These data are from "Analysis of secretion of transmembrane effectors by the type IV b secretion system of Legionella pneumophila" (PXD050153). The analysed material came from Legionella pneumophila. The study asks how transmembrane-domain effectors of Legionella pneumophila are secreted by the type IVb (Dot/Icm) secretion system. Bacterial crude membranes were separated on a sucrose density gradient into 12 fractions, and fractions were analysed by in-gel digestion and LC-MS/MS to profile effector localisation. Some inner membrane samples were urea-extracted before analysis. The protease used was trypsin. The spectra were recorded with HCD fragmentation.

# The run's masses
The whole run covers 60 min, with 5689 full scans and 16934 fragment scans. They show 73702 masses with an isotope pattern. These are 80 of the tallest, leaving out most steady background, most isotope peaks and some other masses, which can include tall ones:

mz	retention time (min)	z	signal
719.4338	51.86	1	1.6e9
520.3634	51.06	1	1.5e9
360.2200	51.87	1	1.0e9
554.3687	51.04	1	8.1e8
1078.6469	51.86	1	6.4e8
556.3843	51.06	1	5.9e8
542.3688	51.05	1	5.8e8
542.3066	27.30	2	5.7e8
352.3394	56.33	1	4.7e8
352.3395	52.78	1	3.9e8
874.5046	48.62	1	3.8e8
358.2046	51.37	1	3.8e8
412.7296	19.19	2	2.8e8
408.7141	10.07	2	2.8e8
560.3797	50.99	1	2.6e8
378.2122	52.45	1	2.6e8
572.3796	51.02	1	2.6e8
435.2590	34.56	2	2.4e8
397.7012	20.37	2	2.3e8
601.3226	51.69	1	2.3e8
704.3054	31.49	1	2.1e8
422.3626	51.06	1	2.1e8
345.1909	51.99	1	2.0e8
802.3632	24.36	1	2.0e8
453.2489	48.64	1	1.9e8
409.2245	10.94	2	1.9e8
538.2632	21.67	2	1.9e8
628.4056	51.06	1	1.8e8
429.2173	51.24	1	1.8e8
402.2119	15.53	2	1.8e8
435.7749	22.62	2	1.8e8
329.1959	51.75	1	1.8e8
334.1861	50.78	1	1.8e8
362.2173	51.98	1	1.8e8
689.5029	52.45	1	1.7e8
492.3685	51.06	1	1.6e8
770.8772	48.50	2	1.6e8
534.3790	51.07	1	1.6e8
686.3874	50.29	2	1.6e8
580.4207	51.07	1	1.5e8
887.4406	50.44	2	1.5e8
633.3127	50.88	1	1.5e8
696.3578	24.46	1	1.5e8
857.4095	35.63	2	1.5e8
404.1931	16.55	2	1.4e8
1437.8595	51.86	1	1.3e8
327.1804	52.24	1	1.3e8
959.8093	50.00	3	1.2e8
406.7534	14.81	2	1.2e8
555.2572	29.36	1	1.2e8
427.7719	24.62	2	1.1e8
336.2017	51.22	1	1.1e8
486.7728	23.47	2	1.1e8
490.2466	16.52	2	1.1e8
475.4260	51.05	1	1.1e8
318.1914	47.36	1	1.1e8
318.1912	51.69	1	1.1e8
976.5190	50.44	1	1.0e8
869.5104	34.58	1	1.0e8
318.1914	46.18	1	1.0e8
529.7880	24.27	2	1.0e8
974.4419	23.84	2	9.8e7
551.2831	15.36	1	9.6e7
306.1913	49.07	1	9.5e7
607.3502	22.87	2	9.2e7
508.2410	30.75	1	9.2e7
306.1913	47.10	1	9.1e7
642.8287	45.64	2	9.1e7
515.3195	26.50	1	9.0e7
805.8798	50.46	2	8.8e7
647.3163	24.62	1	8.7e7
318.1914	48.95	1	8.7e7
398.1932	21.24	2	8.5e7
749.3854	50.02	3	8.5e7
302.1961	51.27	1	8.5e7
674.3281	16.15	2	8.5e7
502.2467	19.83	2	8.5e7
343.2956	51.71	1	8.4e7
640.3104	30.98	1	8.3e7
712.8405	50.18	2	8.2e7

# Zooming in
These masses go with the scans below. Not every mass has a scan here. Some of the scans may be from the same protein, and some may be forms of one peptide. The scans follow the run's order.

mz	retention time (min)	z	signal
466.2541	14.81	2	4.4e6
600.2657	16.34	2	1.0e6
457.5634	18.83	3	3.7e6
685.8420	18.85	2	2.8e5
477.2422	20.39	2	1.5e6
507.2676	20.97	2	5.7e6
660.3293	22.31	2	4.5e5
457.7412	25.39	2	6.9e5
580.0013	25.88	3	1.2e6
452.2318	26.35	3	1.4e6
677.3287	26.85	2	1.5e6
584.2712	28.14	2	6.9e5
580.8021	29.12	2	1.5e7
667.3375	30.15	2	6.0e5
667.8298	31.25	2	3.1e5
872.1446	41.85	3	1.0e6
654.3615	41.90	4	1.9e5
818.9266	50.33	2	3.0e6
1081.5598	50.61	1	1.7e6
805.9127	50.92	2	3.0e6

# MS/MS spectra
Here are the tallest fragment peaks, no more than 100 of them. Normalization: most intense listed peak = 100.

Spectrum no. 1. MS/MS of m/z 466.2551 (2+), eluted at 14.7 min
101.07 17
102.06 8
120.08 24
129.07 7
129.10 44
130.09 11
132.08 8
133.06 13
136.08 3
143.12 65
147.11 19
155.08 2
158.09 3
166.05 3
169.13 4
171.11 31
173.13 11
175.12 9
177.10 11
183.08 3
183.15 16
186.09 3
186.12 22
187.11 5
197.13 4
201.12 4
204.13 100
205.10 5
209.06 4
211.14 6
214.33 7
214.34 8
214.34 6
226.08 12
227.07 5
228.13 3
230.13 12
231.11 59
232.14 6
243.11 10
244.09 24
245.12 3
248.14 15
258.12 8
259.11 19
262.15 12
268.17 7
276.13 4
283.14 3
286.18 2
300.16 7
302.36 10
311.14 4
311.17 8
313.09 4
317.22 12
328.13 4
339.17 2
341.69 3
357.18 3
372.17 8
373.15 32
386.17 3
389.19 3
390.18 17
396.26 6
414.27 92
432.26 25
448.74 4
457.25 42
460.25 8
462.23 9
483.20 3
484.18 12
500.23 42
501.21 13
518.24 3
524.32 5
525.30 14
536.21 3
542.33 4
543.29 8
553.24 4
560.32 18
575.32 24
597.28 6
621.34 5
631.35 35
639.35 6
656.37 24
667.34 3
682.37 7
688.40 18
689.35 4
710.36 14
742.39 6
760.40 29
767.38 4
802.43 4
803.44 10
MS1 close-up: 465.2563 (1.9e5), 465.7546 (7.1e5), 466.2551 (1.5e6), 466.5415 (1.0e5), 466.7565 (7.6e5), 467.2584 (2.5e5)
Peaks accounted for: y(1) = 147.11, y(2) = 204.13, y(3) = 317.22, y(4) = 414.27, y(5) = 542.33, y(6) = 656.37, y(7) = 803.44, b(2) = 276.13, b(3) = 390.18, b(4) = 518.24, y(1)-H2O = 129.10, y(1)-NH3 = 130.09, y(2)-H2O = 186.12, y(2)-NH3 = 187.11, y(4)-H2O = 396.26, y(5)-NH3 = 525.30, y(6)-NH3 = 639.35, b(2)-H2O = 258.12, b(2)-NH3 = 259.11, b(3)-H2O = 372.17, b(3)-NH3 = 373.15, b(4)-H2O = 500.23, b(4)-NH3 = 501.21, b(5)-H2O = 597.28, b(6)-H2O = 710.36, b(7)-H2O = 767.38, a(1) = 101.07, a(2) = 248.14, precursor-H2O++ = 457.25, IG-CO internal = 143.12, IG internal = 171.11, PI-CO internal = 183.15, PI internal = 211.14, NQ internal = 243.11, PIG internal = 268.17, Imm-F = 120.08
What it could be:
* QFNQPIGK	near certain, 99%
From: Acyl-coenzyme A dehydrogenase (JBK99_01050, A0AAN5PXL8)

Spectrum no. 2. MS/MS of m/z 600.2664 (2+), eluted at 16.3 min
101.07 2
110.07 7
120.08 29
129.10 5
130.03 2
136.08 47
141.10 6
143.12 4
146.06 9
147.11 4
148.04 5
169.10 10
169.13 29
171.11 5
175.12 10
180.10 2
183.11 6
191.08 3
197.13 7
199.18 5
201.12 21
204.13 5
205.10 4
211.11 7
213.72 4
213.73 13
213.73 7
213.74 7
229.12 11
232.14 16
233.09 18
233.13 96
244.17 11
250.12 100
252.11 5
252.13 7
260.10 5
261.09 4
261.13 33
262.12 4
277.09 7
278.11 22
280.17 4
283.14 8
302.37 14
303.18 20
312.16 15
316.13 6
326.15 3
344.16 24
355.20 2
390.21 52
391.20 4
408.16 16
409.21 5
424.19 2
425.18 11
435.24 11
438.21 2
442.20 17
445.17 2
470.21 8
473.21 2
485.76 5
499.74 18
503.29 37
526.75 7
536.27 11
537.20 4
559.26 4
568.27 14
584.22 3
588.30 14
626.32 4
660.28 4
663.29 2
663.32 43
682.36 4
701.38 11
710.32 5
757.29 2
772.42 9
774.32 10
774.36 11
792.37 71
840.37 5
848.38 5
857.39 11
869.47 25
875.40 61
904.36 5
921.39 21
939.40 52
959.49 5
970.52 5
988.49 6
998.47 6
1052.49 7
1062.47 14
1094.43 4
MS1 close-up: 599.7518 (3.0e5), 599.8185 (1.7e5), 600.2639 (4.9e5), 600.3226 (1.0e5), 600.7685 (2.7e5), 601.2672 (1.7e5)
Peaks accounted for: y(1) = 175.12, y(2) = 232.14, y(3) = 303.18, y(4) = 390.21, y(5) = 503.29, y(6) = 663.32, y(7) = 792.37, y(8) = 939.40, y(8)++ = 470.21, y(9) = 1052.49, y(9)++ = 526.75, b(2) = 261.13, b(3) = 408.16, b(4) = 537.20, y(7)-H2O = 774.36, y(8)-CH4SO = 875.40, y(8)-H2O = 921.39, y(8)-CH4SO++ = 438.21, y(9)-CH4SO = 988.49, b(2)-CH4SO = 197.13, b(3)-CH4SO = 344.16, b(4)-CH4SO = 473.21, a(2) = 233.13, precursor-CH4SO++ = 568.27
What it could be:
* M[Oxidation]LM[Oxidation]EC[Carbamidomethyl]LSAGR	near certain, 99%
From: Acyl-coenzyme A dehydrogenase (JBK99_01050, A0AAN5PXL8)

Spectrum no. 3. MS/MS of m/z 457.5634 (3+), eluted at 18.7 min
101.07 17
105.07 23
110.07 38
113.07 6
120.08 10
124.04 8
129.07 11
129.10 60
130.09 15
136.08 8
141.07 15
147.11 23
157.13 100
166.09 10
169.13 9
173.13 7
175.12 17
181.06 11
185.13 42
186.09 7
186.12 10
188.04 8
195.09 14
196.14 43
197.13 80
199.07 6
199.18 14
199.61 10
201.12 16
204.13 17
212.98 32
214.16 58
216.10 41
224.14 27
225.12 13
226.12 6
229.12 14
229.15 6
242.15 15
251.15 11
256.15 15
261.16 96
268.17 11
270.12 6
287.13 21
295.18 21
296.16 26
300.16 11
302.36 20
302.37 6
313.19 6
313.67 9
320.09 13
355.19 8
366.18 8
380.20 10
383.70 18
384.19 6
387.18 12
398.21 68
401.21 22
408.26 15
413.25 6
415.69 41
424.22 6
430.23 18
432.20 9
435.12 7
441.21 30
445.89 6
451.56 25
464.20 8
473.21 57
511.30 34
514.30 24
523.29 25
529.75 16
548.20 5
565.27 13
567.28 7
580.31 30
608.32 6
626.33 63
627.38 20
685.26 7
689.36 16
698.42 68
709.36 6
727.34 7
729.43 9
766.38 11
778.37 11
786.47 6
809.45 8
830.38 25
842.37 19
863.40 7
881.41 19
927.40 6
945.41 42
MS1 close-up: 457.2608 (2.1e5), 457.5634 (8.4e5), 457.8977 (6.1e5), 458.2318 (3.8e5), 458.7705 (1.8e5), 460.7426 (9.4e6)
Peaks accounted for: y(1) = 147.11, y(2) = 204.13, y(3) = 261.16, y(4) = 398.21, y(4)++ = 199.61, y(5) = 511.30, y(5)++ = 256.15, y(6) = 626.33, y(6)++ = 313.67, y(7)++ = 387.18, y(8) = 830.38, y(8)++ = 415.69, y(9) = 945.41, y(9)++ = 473.21, y(10)++ = 529.75, y(11)++ = 565.27, b(2) = 242.15, b(3) = 313.19, y(1)-H2O = 129.10, y(1)-NH3 = 130.09, y(2)-H2O = 186.12, y(4)-H2O = 380.20, y(6)-H2O = 608.32, y(7)-CH4SO = 709.36, y(7)-CH4SO++ = 355.19, y(8)-CH4SO = 766.38, y(8)-CH4SO++ = 383.70, y(9)-CH4SO = 881.41, y(9)-H2O = 927.40, y(9)-CH4SO++ = 441.21, y(9)-H2O++ = 464.20, b(2)-H2O = 224.14, b(2)-NH3 = 225.12, b(3)-H2O = 295.18, b(3)-NH3 = 296.16, b(4)-H2O = 408.26, b(5)-H2O = 523.29, b(6)-H2O = 580.31, b(7)-H2O = 727.34, b(8)-H2O = 842.37, a(1) = 101.07, a(2) = 214.16, precursor-H2O+++ = 451.56, LA-CO internal = 157.13, LA internal = 185.13, HG internal = 195.09, LD-CO internal = 201.12, LD internal = 229.12, IH internal = 251.15, ALD internal = 300.16, DGM[Oxidation] internal = 320.09, DIH internal = 366.18, DGM[Oxidation]D internal = 435.12, Imm-H = 110.07
What it could be:
* QLALDGM[Oxidation]DIHGGK	near certain, 99%
From: Acyl-coenzyme A dehydrogenase (JBK99_01050, A0AAN5PXL8)

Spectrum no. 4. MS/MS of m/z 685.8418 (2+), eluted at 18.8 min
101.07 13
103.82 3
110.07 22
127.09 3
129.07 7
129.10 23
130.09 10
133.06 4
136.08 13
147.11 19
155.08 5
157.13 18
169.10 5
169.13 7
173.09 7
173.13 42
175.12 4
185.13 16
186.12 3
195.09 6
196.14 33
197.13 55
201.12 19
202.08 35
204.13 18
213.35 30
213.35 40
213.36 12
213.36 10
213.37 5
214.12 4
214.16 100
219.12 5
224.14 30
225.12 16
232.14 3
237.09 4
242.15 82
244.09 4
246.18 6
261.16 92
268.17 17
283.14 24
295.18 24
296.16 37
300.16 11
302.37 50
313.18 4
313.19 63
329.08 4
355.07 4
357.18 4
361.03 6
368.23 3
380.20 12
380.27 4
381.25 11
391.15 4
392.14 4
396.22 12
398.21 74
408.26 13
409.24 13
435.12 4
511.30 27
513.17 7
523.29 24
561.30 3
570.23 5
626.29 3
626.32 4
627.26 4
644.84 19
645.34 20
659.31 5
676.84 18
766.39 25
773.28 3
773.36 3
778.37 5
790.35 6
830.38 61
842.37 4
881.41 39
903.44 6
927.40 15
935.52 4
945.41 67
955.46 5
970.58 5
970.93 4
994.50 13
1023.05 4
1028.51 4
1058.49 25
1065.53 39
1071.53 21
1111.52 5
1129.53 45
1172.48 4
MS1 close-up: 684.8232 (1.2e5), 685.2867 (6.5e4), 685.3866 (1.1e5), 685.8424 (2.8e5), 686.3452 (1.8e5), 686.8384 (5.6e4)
Same neutral mass as scan 3, in a different charge state and at about the same time. Shared peaks include that scan's y(1), y(2), y(3), y(4), y(5), y(6), y(8) and y(9).
Peaks accounted for: y(1) = 147.11, y(2) = 204.13, y(3) = 261.16, y(4) = 398.21, y(5) = 511.30, y(6) = 626.32, y(7) = 773.36, y(8) = 830.38, y(9) = 945.41, y(10) = 1058.49, y(11) = 1129.53, b(2) = 242.15, b(3) = 313.19, y(1)-H2O = 129.10, y(1)-NH3 = 130.09, y(2)-H2O = 186.12, y(4)-H2O = 380.20, y(8)-CH4SO = 766.39, y(9)-CH4SO = 881.41, y(9)-H2O = 927.40, y(10)-CH4SO = 994.50, y(11)-CH4SO = 1065.53, y(11)-H2O = 1111.52, b(2)-H2O = 224.14, b(2)-NH3 = 225.12, b(3)-H2O = 295.18, b(3)-NH3 = 296.16, b(4)-H2O = 408.26, b(4)-NH3 = 409.24, b(5)-H2O = 523.29, b(8)-H2O = 842.37, b(9)-H2O = 955.46, a(1) = 101.07, a(2) = 214.16, precursor-H2O++ = 676.84, LA-CO internal = 157.13, LA internal = 185.13, HG internal = 195.09, ALD internal = 300.16, ALDG internal = 357.18, DGM[Oxidation]D internal = 435.12, Imm-H = 110.07
What it could be:
* QLALDGM[Oxidation]DIHGGK	near certain, 99%
From: Acyl-coenzyme A dehydrogenase (JBK99_01050, A0AAN5PXL8)

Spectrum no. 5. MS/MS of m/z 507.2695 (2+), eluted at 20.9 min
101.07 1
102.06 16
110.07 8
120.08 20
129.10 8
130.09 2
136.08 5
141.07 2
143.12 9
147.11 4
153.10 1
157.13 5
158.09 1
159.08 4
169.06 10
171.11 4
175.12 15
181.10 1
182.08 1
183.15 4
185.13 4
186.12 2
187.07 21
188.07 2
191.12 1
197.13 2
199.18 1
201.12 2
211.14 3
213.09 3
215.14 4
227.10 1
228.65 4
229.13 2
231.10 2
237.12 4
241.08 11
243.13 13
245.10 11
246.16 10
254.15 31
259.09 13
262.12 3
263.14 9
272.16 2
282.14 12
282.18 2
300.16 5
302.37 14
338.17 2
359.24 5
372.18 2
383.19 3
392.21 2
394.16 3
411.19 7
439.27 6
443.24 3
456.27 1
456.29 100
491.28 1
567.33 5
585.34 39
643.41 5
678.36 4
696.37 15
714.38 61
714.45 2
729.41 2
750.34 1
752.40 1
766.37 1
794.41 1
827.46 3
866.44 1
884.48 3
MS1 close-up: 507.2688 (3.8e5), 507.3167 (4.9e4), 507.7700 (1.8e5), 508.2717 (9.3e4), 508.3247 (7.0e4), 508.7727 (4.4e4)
Peaks accounted for: y(1) = 175.12, y(2) = 246.16, y(3) = 359.24, y(4) = 456.29, y(4)++ = 228.65, y(5) = 585.34, y(6) = 714.38, y(7) = 827.46, y(8) = 884.48, b(2) = 187.07, b(3) = 300.16, y(1)-NH3 = 158.09, y(2)-NH3 = 229.13, y(4)-NH3 = 439.27, y(5)-H2O = 567.33, y(6)-H2O = 696.37, b(2)-H2O = 169.06, b(3)-H2O = 282.14, b(4)-H2O = 411.19, a(1) = 102.06, a(2) = 159.08, a(3) = 272.16, GI-CO internal = 143.12, LA-CO internal = 157.13, GI internal = 171.11, PL-CO internal = 183.15, LA internal = 185.13, PL internal = 211.14, IE-CO internal = 215.14, EP internal = 227.10, EE-CO internal = 231.10, EE-H2O internal = 241.08, IE internal = 243.13, EE internal = 259.09, PLA internal = 282.18, IEE internal = 372.18
What it could be:
* EGIEEPLAR	near certain, 99%
From: Acyl-coenzyme A dehydrogenase (JBK99_01050, A0AAN5PXL8)

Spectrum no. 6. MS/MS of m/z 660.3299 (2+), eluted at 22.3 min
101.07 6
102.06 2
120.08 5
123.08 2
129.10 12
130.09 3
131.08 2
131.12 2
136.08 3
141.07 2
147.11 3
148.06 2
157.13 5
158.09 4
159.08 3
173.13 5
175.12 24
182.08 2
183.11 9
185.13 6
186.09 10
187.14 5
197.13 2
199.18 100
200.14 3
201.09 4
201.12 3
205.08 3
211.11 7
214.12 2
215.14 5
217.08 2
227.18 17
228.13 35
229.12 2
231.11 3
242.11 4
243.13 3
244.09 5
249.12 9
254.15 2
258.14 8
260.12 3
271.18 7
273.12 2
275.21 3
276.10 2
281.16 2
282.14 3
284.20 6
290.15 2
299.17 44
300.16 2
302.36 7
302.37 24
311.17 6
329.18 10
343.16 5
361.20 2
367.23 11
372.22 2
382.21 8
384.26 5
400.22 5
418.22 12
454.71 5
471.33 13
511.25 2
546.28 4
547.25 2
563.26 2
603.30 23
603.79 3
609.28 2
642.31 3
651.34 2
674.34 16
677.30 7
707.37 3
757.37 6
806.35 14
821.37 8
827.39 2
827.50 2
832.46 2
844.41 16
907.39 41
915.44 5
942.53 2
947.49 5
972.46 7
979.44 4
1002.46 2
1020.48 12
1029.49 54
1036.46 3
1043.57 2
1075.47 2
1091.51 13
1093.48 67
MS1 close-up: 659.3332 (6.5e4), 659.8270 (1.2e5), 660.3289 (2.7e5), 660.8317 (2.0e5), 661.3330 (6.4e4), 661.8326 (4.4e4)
Peaks accounted for: y(1) = 175.12, y(2) = 361.20, y(3) = 418.22, y(4) = 546.28, y(5) = 603.30, y(6) = 674.34, y(7) = 821.37, y(8)++ = 454.71, y(9) = 979.44, y(10) = 1036.46, y(11) = 1093.48, y(11)++ = 547.25, y(12)++ = 603.79, b(2) = 227.18, b(3) = 284.20, y(1)-NH3 = 158.09, y(7)-CH4SO = 757.37, y(8)-CH4SO = 844.41, y(9)-CH4SO = 915.44, y(10)-CH4SO = 972.46, y(11)-CH4SO = 1029.49, y(11)-H2O = 1075.47, a(2) = 199.18, GGA internal = 186.09, IGG internal = 228.13, GGAS internal = 273.12, M[Oxidation]AG internal = 276.10, IGGA internal = 299.17, Imm-Q = 101.07
What it could be:
* LIGGASM[Oxidation]AGQGWR	near certain, 99%
From: Acyl-coenzyme A dehydrogenase (JBK99_01050, A0AAN5PXL8)

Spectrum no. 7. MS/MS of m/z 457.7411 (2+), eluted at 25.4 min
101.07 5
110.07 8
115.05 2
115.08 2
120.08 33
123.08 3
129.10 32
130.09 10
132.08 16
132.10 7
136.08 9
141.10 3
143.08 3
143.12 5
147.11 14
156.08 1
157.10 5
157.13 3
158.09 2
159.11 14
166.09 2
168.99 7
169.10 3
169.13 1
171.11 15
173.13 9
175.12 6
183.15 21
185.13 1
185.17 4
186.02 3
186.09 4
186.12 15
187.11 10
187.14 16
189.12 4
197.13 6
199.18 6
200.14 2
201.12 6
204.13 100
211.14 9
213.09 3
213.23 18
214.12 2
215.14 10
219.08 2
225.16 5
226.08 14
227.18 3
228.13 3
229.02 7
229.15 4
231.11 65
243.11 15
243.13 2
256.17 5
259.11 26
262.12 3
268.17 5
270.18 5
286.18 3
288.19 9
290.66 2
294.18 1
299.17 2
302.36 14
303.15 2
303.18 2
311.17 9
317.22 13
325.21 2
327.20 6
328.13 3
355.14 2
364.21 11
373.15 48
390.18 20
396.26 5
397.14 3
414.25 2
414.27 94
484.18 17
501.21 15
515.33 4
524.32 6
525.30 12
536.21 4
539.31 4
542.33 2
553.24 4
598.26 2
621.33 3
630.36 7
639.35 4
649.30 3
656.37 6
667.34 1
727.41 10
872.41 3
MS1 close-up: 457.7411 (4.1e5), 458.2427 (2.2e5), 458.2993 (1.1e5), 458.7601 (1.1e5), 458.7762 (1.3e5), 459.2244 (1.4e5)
Relative to scan 1, this peptide measures about 17.03 Da lighter. The peaks in common include scan 1's y(1), y(2), y(3), y(4), y(5) and y(6). Shifted by that mass: scan 1's b(2) to 259.11, b(3) to 373.15, b(4) to 501.21.
Peaks accounted for: y(1) = 147.11, y(2) = 204.13, y(3) = 317.22, y(4) = 414.27, y(5) = 542.33, y(6) = 656.37, b(2) = 259.11, b(3) = 373.15, b(4) = 501.21, b(5) = 598.26, y(1)-H2O = 129.10, y(1)-NH3 = 130.09, y(2)-H2O = 186.12, y(2)-NH3 = 187.11, y(4)-H2O = 396.26, y(5)-NH3 = 525.30, y(6)-NH3 = 639.35, b(3)-H2O = 355.14, b(4)-NH3 = 484.18, a(2) = 231.11, IG-CO internal = 143.12, IG internal = 171.11, PI-CO internal = 183.15, PI internal = 211.14, NQ internal = 243.11, FN internal = 262.12, PIG internal = 268.17, FNQ internal = 390.18, Imm-Q = 101.07, Imm-F = 120.08
What it could be:
* [Gln->pyro-Glu]-QFNQPIGK	near certain, 99%
From: Acyl-coenzyme A dehydrogenase (JBK99_01050, A0AAN5PXL8)

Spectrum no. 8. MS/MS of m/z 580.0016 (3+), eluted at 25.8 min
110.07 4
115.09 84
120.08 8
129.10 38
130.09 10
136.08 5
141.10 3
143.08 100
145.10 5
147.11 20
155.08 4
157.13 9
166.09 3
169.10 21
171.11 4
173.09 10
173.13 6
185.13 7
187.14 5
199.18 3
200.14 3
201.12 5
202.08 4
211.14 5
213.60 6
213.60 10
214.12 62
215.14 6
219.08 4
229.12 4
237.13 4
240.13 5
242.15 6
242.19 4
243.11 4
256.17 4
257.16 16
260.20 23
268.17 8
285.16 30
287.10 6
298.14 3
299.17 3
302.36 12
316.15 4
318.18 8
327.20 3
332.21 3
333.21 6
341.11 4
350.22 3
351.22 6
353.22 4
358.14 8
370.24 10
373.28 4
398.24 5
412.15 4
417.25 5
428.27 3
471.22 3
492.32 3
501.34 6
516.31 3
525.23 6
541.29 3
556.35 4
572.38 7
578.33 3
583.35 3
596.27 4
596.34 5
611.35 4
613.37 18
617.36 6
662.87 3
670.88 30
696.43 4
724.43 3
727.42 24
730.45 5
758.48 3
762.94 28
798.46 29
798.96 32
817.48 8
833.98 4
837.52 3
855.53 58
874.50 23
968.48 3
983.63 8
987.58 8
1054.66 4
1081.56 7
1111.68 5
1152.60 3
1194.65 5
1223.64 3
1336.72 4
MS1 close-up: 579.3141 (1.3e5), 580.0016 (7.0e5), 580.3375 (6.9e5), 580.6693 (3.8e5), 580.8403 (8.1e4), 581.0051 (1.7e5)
Peaks accounted for: y(1) = 147.11, y(2) = 260.20, y(3) = 373.28, y(3)++ = 187.14, y(5) = 501.34, y(6) = 572.38, y(8) = 758.48, y(9) = 855.53, y(9)++ = 428.27, y(10) = 983.63, y(10)++ = 492.32, y(11) = 1054.66, y(12) = 1111.68, y(12)++ = 556.35, y(13)++ = 613.37, y(14)++ = 670.88, y(15)++ = 727.42, y(16)++ = 762.94, y(17)++ = 798.46, y(18)++ = 833.98, b(2) = 143.08, b(3) = 214.12, b(4) = 285.16, b(5) = 398.24, y(1)-H2O = 129.10, y(1)-NH3 = 130.09, y(2)-H2O = 242.19, y(9)-H2O = 837.52, a(2) = 115.09, a(4) = 257.16, a(5) = 370.24, AI-CO internal = 157.13, VA internal = 171.11, AI internal = 185.13, AK internal = 200.14, ID-CO internal = 201.12, ID internal = 229.12, GAI internal = 242.15, NGA internal = 243.11, AAI internal = 256.17, DNG internal = 287.10, VAGA internal = 299.17, AAAI internal = 327.20, DNGA internal = 358.14, y(17)++ isotope = 798.96
What it could be:
* AAAAIDNGAKPSVAGAILK	near certain, 99%
From: Acyl-coenzyme A dehydrogenase (JBK99_01050, A0AAN5PXL8)

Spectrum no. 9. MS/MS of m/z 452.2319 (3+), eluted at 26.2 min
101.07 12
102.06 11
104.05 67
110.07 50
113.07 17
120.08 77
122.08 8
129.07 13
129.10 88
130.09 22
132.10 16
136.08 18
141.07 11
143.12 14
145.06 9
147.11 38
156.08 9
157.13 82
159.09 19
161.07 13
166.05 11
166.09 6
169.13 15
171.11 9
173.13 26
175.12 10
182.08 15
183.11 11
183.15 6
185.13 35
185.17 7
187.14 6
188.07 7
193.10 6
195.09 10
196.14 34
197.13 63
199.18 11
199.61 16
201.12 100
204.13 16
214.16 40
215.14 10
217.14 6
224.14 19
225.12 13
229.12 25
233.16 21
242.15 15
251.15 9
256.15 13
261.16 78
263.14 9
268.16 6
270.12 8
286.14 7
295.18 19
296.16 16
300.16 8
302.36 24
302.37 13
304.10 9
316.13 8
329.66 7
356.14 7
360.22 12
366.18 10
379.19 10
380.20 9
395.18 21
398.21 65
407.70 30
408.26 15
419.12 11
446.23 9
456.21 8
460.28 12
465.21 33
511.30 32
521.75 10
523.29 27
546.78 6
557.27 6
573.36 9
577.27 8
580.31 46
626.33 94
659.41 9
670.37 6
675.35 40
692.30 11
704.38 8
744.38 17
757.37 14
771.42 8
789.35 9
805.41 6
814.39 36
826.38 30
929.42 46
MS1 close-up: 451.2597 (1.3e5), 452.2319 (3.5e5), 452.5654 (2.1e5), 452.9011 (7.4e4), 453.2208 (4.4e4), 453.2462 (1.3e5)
Relative to scan 3, this peptide measures about 15.99 Da lighter. Shared peaks include that scan's y(1), y(2), y(3), y(4), y(4)++, y(5), y(5)++ and y(6). Shifted by that mass, divided by the ion's charge: that scan's y(7)++ to 379.19, y(8) to 814.39, y(8)++ to 407.70, y(9) to 929.42, y(9)++ to 465.21.
Peaks accounted for: y(1) = 147.11, y(2) = 204.13, y(3) = 261.16, y(4) = 398.21, y(4)++ = 199.61, y(5) = 511.30, y(5)++ = 256.15, y(6) = 626.33, y(7) = 757.37, y(7)++ = 379.19, y(8) = 814.39, y(8)++ = 407.70, y(9) = 929.42, y(9)++ = 465.21, y(10)++ = 521.75, y(11)++ = 557.27, b(2) = 242.15, y(1)-H2O = 129.10, y(1)-NH3 = 130.09, y(4)-H2O = 380.20, y(9)-H2O++ = 456.21, b(2)-H2O = 224.14, b(2)-NH3 = 225.12, b(3)-H2O = 295.18, b(3)-NH3 = 296.16, b(4)-H2O = 408.26, b(5)-H2O = 523.29, b(6)-H2O = 580.31, b(8)-H2O = 826.38, a(1) = 101.07, a(2) = 214.16, precursor-H2O+++ = 446.23, LA-CO internal = 157.13, LA internal = 185.13, HG internal = 195.09, LD-CO internal = 201.12, LD internal = 229.12, IH internal = 251.15, LDG internal = 286.14, ALD internal = 300.16, DGM internal = 304.10, DIH internal = 366.18, DGMD internal = 419.12, Imm-M = 104.05, Imm-H = 110.07
What it could be:
* QLALDGMDIHGGK	near certain, 99%
From: Acyl-coenzyme A dehydrogenase (JBK99_01050, A0AAN5PXL8)

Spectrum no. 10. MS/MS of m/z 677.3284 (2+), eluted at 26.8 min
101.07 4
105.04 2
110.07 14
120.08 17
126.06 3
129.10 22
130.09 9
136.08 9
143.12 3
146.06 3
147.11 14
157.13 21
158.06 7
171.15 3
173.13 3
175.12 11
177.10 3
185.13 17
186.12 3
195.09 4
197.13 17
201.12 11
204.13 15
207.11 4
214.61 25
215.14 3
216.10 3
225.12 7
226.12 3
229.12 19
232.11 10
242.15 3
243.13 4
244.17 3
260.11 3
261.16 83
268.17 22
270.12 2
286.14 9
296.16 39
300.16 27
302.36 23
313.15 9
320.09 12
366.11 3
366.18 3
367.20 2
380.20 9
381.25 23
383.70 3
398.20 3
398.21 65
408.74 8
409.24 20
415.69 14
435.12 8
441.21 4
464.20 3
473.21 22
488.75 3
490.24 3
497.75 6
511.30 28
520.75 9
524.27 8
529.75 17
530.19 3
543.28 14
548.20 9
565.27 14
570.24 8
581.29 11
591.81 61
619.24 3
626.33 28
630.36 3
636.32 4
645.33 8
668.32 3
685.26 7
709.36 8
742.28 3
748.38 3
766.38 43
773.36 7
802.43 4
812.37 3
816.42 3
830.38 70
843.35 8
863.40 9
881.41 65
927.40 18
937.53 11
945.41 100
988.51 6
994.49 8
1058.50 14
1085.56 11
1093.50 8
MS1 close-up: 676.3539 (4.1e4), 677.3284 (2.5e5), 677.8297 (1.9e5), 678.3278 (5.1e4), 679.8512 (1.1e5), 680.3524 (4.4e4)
Compared with scan 3, the neutral mass is about 17.03 Da lighter. The peaks in common include scan 3's y(5), y(6), y(8), y(8)++, y(9), y(9)++, y(10)++ and y(11)++. Moved by the same mass: scan 3's b(2) to 225.12, b(3) to 296.16.
Peaks accounted for: y(1) = 147.11, y(2) = 204.13, y(3) = 261.16, y(4) = 398.21, y(5) = 511.30, y(6) = 626.33, y(7) = 773.36, y(8) = 830.38, y(8)++ = 415.69, y(9) = 945.41, y(9)++ = 473.21, y(10) = 1058.50, y(10)++ = 529.75, y(11)++ = 565.27, b(2) = 225.12, b(3) = 296.16, b(4) = 409.24, b(5) = 524.27, b(6) = 581.29, b(8) = 843.35, b(10) = 1093.50, y(1)-H2O = 129.10, y(1)-NH3 = 130.09, y(2)-H2O = 186.12, y(4)-H2O = 380.20, y(7)-CH4SO = 709.36, y(8)-CH4SO = 766.38, y(8)-H2O = 812.37, y(8)-CH4SO++ = 383.70, y(9)-CH4SO = 881.41, y(9)-H2O = 927.40, y(9)-CH4SO++ = 441.21, y(9)-H2O++ = 464.20, y(10)-CH4SO = 994.49, y(10)-CH4SO++ = 497.75, y(10)-H2O++ = 520.75, b(2)-H2O = 207.11, a(2) = 197.13, a(3) = 268.17, a(4) = 381.25, precursor-CH4SO++ = 645.33, precursor-H2O++ = 668.32, LA-CO internal = 157.13, LA internal = 185.13, HG internal = 195.09, LD-CO internal = 201.12, LD internal = 229.12, LDG internal = 286.14, ALD internal = 300.16, DGM[Oxidation] internal = 320.09, DIH internal = 366.18, DGM[Oxidation]D internal = 435.12, Imm-Q = 101.07, Imm-H = 110.07
What it could be:
* [Gln->pyro-Glu]-QLALDGM[Oxidation]DIHGGK	near certain, 99%
From: Acyl-coenzyme A dehydrogenase (JBK99_01050, A0AAN5PXL8)

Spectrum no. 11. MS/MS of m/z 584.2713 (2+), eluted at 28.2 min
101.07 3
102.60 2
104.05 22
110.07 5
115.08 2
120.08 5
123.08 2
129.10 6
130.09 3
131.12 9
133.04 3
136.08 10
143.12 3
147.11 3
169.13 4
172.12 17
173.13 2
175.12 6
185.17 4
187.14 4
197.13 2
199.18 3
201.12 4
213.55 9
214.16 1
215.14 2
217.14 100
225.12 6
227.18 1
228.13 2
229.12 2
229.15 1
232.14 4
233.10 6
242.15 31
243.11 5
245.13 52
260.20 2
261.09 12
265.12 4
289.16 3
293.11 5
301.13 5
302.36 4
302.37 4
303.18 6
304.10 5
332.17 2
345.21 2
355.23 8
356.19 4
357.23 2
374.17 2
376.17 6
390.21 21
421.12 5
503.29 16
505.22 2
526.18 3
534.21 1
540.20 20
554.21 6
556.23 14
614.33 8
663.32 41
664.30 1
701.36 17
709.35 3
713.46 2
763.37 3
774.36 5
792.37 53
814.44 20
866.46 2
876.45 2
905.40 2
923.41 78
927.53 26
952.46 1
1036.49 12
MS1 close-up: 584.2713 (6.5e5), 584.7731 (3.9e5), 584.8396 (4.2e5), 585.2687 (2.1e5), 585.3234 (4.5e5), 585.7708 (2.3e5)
Compared with scan 2, this peptide measures about 31.99 Da lighter. Shared peaks include that scan's y(1), y(2), y(3), y(4), y(5), y(6) and y(7). Moved by the same mass: that scan's b(3) to 376.17, b(4) to 505.22.
Peaks accounted for: y(1) = 175.12, y(2) = 232.14, y(3) = 303.18, y(4) = 390.21, y(5) = 503.29, y(6) = 663.32, y(6)++ = 332.17, y(7) = 792.37, y(8) = 923.41, y(9) = 1036.49, b(2) = 245.13, b(3) = 376.17, b(4) = 505.22, y(7)-H2O = 774.36, y(8)-H2O = 905.40, a(2) = 217.14, LS-CO internal = 173.13, LS internal = 201.12, ME-CO internal = 233.10, ME internal = 261.09, LME internal = 374.17, MEC[Carbamidomethyl] internal = 421.12, LMEC[Carbamidomethyl] internal = 534.21, Imm-M = 104.05, Imm-C(cam) = 133.04
What it could be:
* MLMEC[Carbamidomethyl]LSAGR	near certain, 99%
From: Acyl-coenzyme A dehydrogenase (JBK99_01050, A0AAN5PXL8)

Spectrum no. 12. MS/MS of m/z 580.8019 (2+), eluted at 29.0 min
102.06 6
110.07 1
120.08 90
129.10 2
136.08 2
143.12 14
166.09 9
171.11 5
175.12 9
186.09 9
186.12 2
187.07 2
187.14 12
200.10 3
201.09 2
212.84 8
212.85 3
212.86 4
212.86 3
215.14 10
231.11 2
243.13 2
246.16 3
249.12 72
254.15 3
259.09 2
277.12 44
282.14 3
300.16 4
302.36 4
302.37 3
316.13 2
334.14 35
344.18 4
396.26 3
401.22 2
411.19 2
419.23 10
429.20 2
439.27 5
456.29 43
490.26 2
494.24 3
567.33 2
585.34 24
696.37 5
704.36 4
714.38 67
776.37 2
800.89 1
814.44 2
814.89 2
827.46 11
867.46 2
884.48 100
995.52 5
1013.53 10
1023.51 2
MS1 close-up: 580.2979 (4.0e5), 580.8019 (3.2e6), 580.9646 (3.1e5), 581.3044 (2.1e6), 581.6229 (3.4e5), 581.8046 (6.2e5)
Relative to scan 5, this peptide measures about 147.06 Da heavier. Shared peaks include scan 5's y(1), y(2), y(4), y(5), y(6), y(7) and y(8). Shifted by that mass: that scan's b(2) to 334.14 (b(3) here).
Peaks accounted for: y(1) = 175.12, y(2) = 246.16, y(4) = 456.29, y(5) = 585.34, y(6) = 714.38, y(7) = 827.46, y(8) = 884.48, y(9) = 1013.53, b(2) = 277.12, b(3) = 334.14, y(4)-NH3 = 439.27, y(5)-H2O = 567.33, y(6)-H2O = 696.37, y(8)-NH3 = 867.46, y(9)-H2O = 995.52, b(3)-H2O = 316.13, a(2) = 249.12, GI-CO internal = 143.12, GI internal = 171.11, EG internal = 187.07, IE-CO internal = 215.14, IE internal = 243.13, EE internal = 259.09, EGI-H2O internal = 282.14, EGI internal = 300.16, EGIE internal = 429.20, Imm-E = 102.06, Imm-F = 120.08
What it could be:
* FEGIEEPLAR	near certain, 99%
From: Acyl-coenzyme A dehydrogenase (JBK99_01050, A0AAN5PXL8)

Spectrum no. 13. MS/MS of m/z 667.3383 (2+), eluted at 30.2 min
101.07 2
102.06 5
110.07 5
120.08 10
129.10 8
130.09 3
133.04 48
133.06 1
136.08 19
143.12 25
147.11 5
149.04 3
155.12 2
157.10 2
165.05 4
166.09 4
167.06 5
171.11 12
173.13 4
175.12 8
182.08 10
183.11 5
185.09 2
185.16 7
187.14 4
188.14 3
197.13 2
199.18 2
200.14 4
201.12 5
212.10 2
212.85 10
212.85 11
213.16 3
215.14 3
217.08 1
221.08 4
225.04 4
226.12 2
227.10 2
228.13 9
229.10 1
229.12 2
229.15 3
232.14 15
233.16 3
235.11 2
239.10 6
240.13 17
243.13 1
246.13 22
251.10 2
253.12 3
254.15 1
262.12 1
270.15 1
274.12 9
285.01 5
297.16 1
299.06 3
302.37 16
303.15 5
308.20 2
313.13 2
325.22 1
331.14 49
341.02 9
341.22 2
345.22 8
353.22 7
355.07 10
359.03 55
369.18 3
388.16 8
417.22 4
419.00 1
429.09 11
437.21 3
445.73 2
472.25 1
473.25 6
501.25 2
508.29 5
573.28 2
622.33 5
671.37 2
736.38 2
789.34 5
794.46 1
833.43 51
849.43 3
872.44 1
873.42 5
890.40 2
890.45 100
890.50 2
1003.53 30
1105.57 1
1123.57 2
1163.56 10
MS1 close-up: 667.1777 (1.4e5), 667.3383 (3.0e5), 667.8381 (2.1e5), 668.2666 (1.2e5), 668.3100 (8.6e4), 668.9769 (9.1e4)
Peaks accounted for: y(1) = 175.12, y(2) = 232.14, y(3) = 345.22, y(4) = 508.29, y(5) = 622.33, y(6) = 736.38, y(7) = 833.43, y(7)++ = 417.22, y(8) = 890.45, y(8)++ = 445.73, y(9) = 1003.53, y(10) = 1163.56, b(2) = 171.11, b(3) = 331.14, b(5) = 501.25, y(8)-NH3 = 873.42, y(8)-NH3++ = 437.21, b(3)-H2O = 313.13, a(2) = 143.12, a(3) = 303.15, a(5) = 473.25, PN internal = 212.10, IC[Carbamidomethyl]-CO internal = 246.13, IC[Carbamidomethyl] internal = 274.12, Imm-C(cam) = 133.04, Imm-Y = 136.08
What it could be:
* GIC[Carbamidomethyl]LGPNNYIGR	near certain, 99%
From: Acyl-coenzyme A dehydrogenase (JBK99_01050, A0AAN5PXL8)

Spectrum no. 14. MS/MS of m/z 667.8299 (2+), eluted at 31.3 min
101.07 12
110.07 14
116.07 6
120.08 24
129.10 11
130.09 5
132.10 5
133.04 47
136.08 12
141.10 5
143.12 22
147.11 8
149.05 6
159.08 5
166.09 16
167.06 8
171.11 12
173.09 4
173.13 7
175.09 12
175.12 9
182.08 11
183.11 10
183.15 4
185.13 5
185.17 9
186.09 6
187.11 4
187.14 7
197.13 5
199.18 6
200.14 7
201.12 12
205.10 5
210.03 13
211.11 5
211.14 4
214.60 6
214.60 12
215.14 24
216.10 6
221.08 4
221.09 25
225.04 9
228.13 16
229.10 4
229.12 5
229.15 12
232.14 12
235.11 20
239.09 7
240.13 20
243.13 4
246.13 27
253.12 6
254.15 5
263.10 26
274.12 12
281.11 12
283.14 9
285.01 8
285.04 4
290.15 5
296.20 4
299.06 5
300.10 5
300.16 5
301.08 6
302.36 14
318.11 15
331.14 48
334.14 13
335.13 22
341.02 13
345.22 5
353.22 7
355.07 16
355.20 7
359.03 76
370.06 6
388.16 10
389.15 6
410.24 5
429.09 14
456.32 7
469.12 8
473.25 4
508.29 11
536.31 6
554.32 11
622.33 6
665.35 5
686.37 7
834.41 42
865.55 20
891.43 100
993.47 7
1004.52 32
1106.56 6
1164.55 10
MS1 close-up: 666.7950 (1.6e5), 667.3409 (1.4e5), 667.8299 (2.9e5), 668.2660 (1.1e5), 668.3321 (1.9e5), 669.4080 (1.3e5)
Against scan 13, this peptide measures about 0.98 Da heavier. The peaks in common include scan 13's b(2), b(3), y(1), y(2), y(3), y(4) and y(5). Shifted by that mass: that scan's y(7) to 834.41, y(8) to 891.43, y(9) to 1004.52, y(10) to 1164.55.
Peaks accounted for: y(1) = 175.12, y(2) = 232.14, y(3) = 345.22, y(4) = 508.29, y(5) = 622.33, y(7) = 834.41, y(8) = 891.43, y(9) = 1004.52, y(10) = 1164.55, b(2) = 171.11, b(3) = 331.14, a(2) = 143.12, Imm-C(cam) = 133.04, Imm-Y = 136.08
What it could be:
* GIC[Carbamidomethyl]LGPN[Deamidated]NYIGR	very likely, 90%
* GIC[Carbamidomethyl]LGPNN[Deamidated]YIGR	long shot, 5%
Same sequence; the site is what is uncertain.
From: Acyl-coenzyme A dehydrogenase (JBK99_01050, A0AAN5PXL8)

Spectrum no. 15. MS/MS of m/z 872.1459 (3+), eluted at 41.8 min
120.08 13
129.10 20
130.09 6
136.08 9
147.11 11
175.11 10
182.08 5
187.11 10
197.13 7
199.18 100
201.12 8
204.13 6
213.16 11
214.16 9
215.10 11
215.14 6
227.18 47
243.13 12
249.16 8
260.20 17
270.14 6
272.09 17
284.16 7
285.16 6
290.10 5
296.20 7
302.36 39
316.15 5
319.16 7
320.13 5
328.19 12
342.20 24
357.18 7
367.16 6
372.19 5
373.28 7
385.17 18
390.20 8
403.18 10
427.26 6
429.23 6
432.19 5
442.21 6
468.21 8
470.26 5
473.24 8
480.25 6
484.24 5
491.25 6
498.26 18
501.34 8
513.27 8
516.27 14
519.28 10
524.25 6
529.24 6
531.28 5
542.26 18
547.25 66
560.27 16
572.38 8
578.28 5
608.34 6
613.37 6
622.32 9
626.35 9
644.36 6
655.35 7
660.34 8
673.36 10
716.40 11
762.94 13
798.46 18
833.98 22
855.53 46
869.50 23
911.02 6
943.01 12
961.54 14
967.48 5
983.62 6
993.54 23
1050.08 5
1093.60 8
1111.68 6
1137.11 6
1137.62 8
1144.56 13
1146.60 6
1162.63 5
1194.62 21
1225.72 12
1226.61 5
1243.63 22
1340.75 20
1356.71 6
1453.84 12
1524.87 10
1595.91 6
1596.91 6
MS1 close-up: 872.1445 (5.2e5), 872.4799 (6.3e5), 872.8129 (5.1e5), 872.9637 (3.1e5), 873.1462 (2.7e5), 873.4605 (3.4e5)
Compared with scan 8, the neutral mass is about 876.43 Da heavier. Shared peaks include scan 8's y(6), y(9), y(10), y(12), y(13)++, y(16)++, y(17)++ and y(18)++.
Peaks accounted for: y(1) = 147.11, y(2) = 260.20, y(3) = 373.28, y(5) = 501.34, y(6) = 572.38, y(9) = 855.53, y(10) = 983.62, y(12) = 1111.68, y(13) = 1225.72, y(13)++ = 613.37, y(14) = 1340.75, y(15) = 1453.84, y(16) = 1524.87, y(16)++ = 762.94, y(17) = 1595.91, y(17)++ = 798.46, y(18)++ = 833.98, y(19)++ = 869.50, y(20)++ = 943.01, y(21)++ = 993.54, y(22)++ = 1050.08, y(23)++ = 1093.60, y(24)++ = 1137.11, y(25)++ = 1194.62, b(2) = 227.18, b(3) = 342.20, b(4) = 429.23, b(5) = 516.27, y(1)-H2O = 129.10, y(1)-NH3 = 130.09, y(20)-CH4SO++ = 911.02, y(21)-CH4SO++ = 961.54, y(25)-CH4SO++ = 1162.63, b(5)-H2O = 498.26, a(2) = 199.18, SV internal = 187.11, LT-H2O internal = 197.13, SL internal = 201.12, LT internal = 215.14, DSS-H2O internal = 272.09, PSV internal = 284.16, AAAA internal = 285.16, DSS internal = 290.10, IDS internal = 316.15, TM[Oxidation]A internal = 320.13, IDSS internal = 403.18, y(24)++ isotope = 1137.62, y(17) isotope = 1596.91
What it could be:
* IIDSSLTM[Oxidation]AAAAIDNGAKPSVAGAILK	near certain, 99%
From: Acyl-coenzyme A dehydrogenase (JBK99_01050, A0AAN5PXL8)

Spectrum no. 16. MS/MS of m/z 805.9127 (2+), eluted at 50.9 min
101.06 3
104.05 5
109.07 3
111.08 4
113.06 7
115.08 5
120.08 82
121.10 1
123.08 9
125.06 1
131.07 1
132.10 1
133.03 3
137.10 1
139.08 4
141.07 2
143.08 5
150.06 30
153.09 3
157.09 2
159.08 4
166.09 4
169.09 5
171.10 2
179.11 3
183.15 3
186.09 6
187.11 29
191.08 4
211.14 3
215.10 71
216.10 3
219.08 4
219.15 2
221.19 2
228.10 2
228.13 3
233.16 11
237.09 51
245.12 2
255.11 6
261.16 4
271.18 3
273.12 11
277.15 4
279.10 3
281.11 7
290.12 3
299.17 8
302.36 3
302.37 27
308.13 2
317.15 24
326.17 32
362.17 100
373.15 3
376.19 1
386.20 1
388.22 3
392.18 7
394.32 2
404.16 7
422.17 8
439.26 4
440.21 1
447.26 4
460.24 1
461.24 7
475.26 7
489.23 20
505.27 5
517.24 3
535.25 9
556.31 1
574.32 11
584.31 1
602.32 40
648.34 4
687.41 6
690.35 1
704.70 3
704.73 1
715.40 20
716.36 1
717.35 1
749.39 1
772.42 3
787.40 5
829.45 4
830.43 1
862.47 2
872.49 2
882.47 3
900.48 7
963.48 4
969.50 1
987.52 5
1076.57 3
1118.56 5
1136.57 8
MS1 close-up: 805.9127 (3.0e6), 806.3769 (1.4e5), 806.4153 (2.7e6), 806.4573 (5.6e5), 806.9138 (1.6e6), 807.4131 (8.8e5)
Peaks accounted for: y(1) = 150.06, y(2) = 237.09, y(3) = 308.13, y(5) = 422.17, y(6) = 535.25, y(7) = 648.34, y(11) = 1136.57, b(2) = 215.10, b(3) = 362.17, b(4) = 475.26, b(8) = 963.48, b(9) = 1076.57, y(2)-H2O = 219.08, y(3)-H2O = 290.12, y(5)-H2O = 404.16, y(6)-H2O = 517.24, y(11)-H2O = 1118.56, a(2) = 187.11, a(4) = 447.26, AS-H2O internal = 141.07, AS internal = 159.08, IP-CO internal = 183.15, GGA internal = 186.09, IP internal = 211.14, GAS internal = 216.10, IGG internal = 228.13, FI-CO internal = 233.16, FI internal = 261.16, GGAS internal = 273.12, YL internal = 277.15, DY internal = 279.10, IGGA internal = 299.17, PLD internal = 326.17, LDY internal = 392.18, IPLD internal = 439.26, PLDY internal = 489.23, LDYL internal = 505.27, PLDYL internal = 602.32, PLDYLI internal = 715.40, Imm-M = 104.05, Imm-F = 120.08
What it could be:
* DVFIPLDYLIGGASM	near certain, 99%
From: Acyl-coenzyme A dehydrogenase (JBK99_01050, A0AAN5PXL8)

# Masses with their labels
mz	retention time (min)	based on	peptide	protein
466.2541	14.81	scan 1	QFNQPIGK	Acyl-coenzyme A dehydrogenase (A0AAN5PXL8)
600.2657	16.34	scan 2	M[Oxidation]LM[Oxidation]EC[Carbamidomethyl]LSAGR	Acyl-coenzyme A dehydrogenase (A0AAN5PXL8)
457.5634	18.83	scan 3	QLALDGM[Oxidation]DIHGGK	Acyl-coenzyme A dehydrogenase (A0AAN5PXL8)
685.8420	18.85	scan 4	QLALDGM[Oxidation]DIHGGK	Acyl-coenzyme A dehydrogenase (A0AAN5PXL8)
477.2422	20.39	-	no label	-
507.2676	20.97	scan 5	EGIEEPLAR	Acyl-coenzyme A dehydrogenase (A0AAN5PXL8)
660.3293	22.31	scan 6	LIGGASM[Oxidation]AGQGWR	Acyl-coenzyme A dehydrogenase (A0AAN5PXL8)
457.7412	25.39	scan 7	[Gln->pyro-Glu]-QFNQPIGK	Acyl-coenzyme A dehydrogenase (A0AAN5PXL8)
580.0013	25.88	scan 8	AAAAIDNGAKPSVAGAILK	Acyl-coenzyme A dehydrogenase (A0AAN5PXL8)
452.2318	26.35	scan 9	QLALDGMDIHGGK	Acyl-coenzyme A dehydrogenase (A0AAN5PXL8)
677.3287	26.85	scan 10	[Gln->pyro-Glu]-QLALDGM[Oxidation]DIHGGK	Acyl-coenzyme A dehydrogenase (A0AAN5PXL8)
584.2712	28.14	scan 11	MLMEC[Carbamidomethyl]LSAGR	Acyl-coenzyme A dehydrogenase (A0AAN5PXL8)
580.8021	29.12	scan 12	FEGIEEPLAR	Acyl-coenzyme A dehydrogenase (A0AAN5PXL8)
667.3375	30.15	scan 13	GIC[Carbamidomethyl]LGPNNYIGR	Acyl-coenzyme A dehydrogenase (A0AAN5PXL8)
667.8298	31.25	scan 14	GIC[Carbamidomethyl]LGPN[Deamidated]NYIGR (site uncertain)	Acyl-coenzyme A dehydrogenase (A0AAN5PXL8)
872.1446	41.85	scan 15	IIDSSLTM[Oxidation]AAAAIDNGAKPSVAGAILK	Acyl-coenzyme A dehydrogenase (A0AAN5PXL8)
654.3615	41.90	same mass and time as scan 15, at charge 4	IIDSSLTM[Oxidation]AAAAIDNGAKPSVAGAILK	Acyl-coenzyme A dehydrogenase (A0AAN5PXL8)
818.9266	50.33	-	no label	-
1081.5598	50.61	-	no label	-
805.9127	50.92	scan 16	DVFIPLDYLIGGASM	Acyl-coenzyme A dehydrogenase (A0AAN5PXL8)

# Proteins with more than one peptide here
- Scans 1, 2, 3, 4, 5, 6, 7, 8, 9, 10, 11, 12, 13, 14, 15 and 16: 10 peptides of Acyl-coenzyme A dehydrogenase (JBK99_01050, A0AAN5PXL8). These scans cover residues 348-378, 406-423, 430-456 and 465-489 of its 828 residues.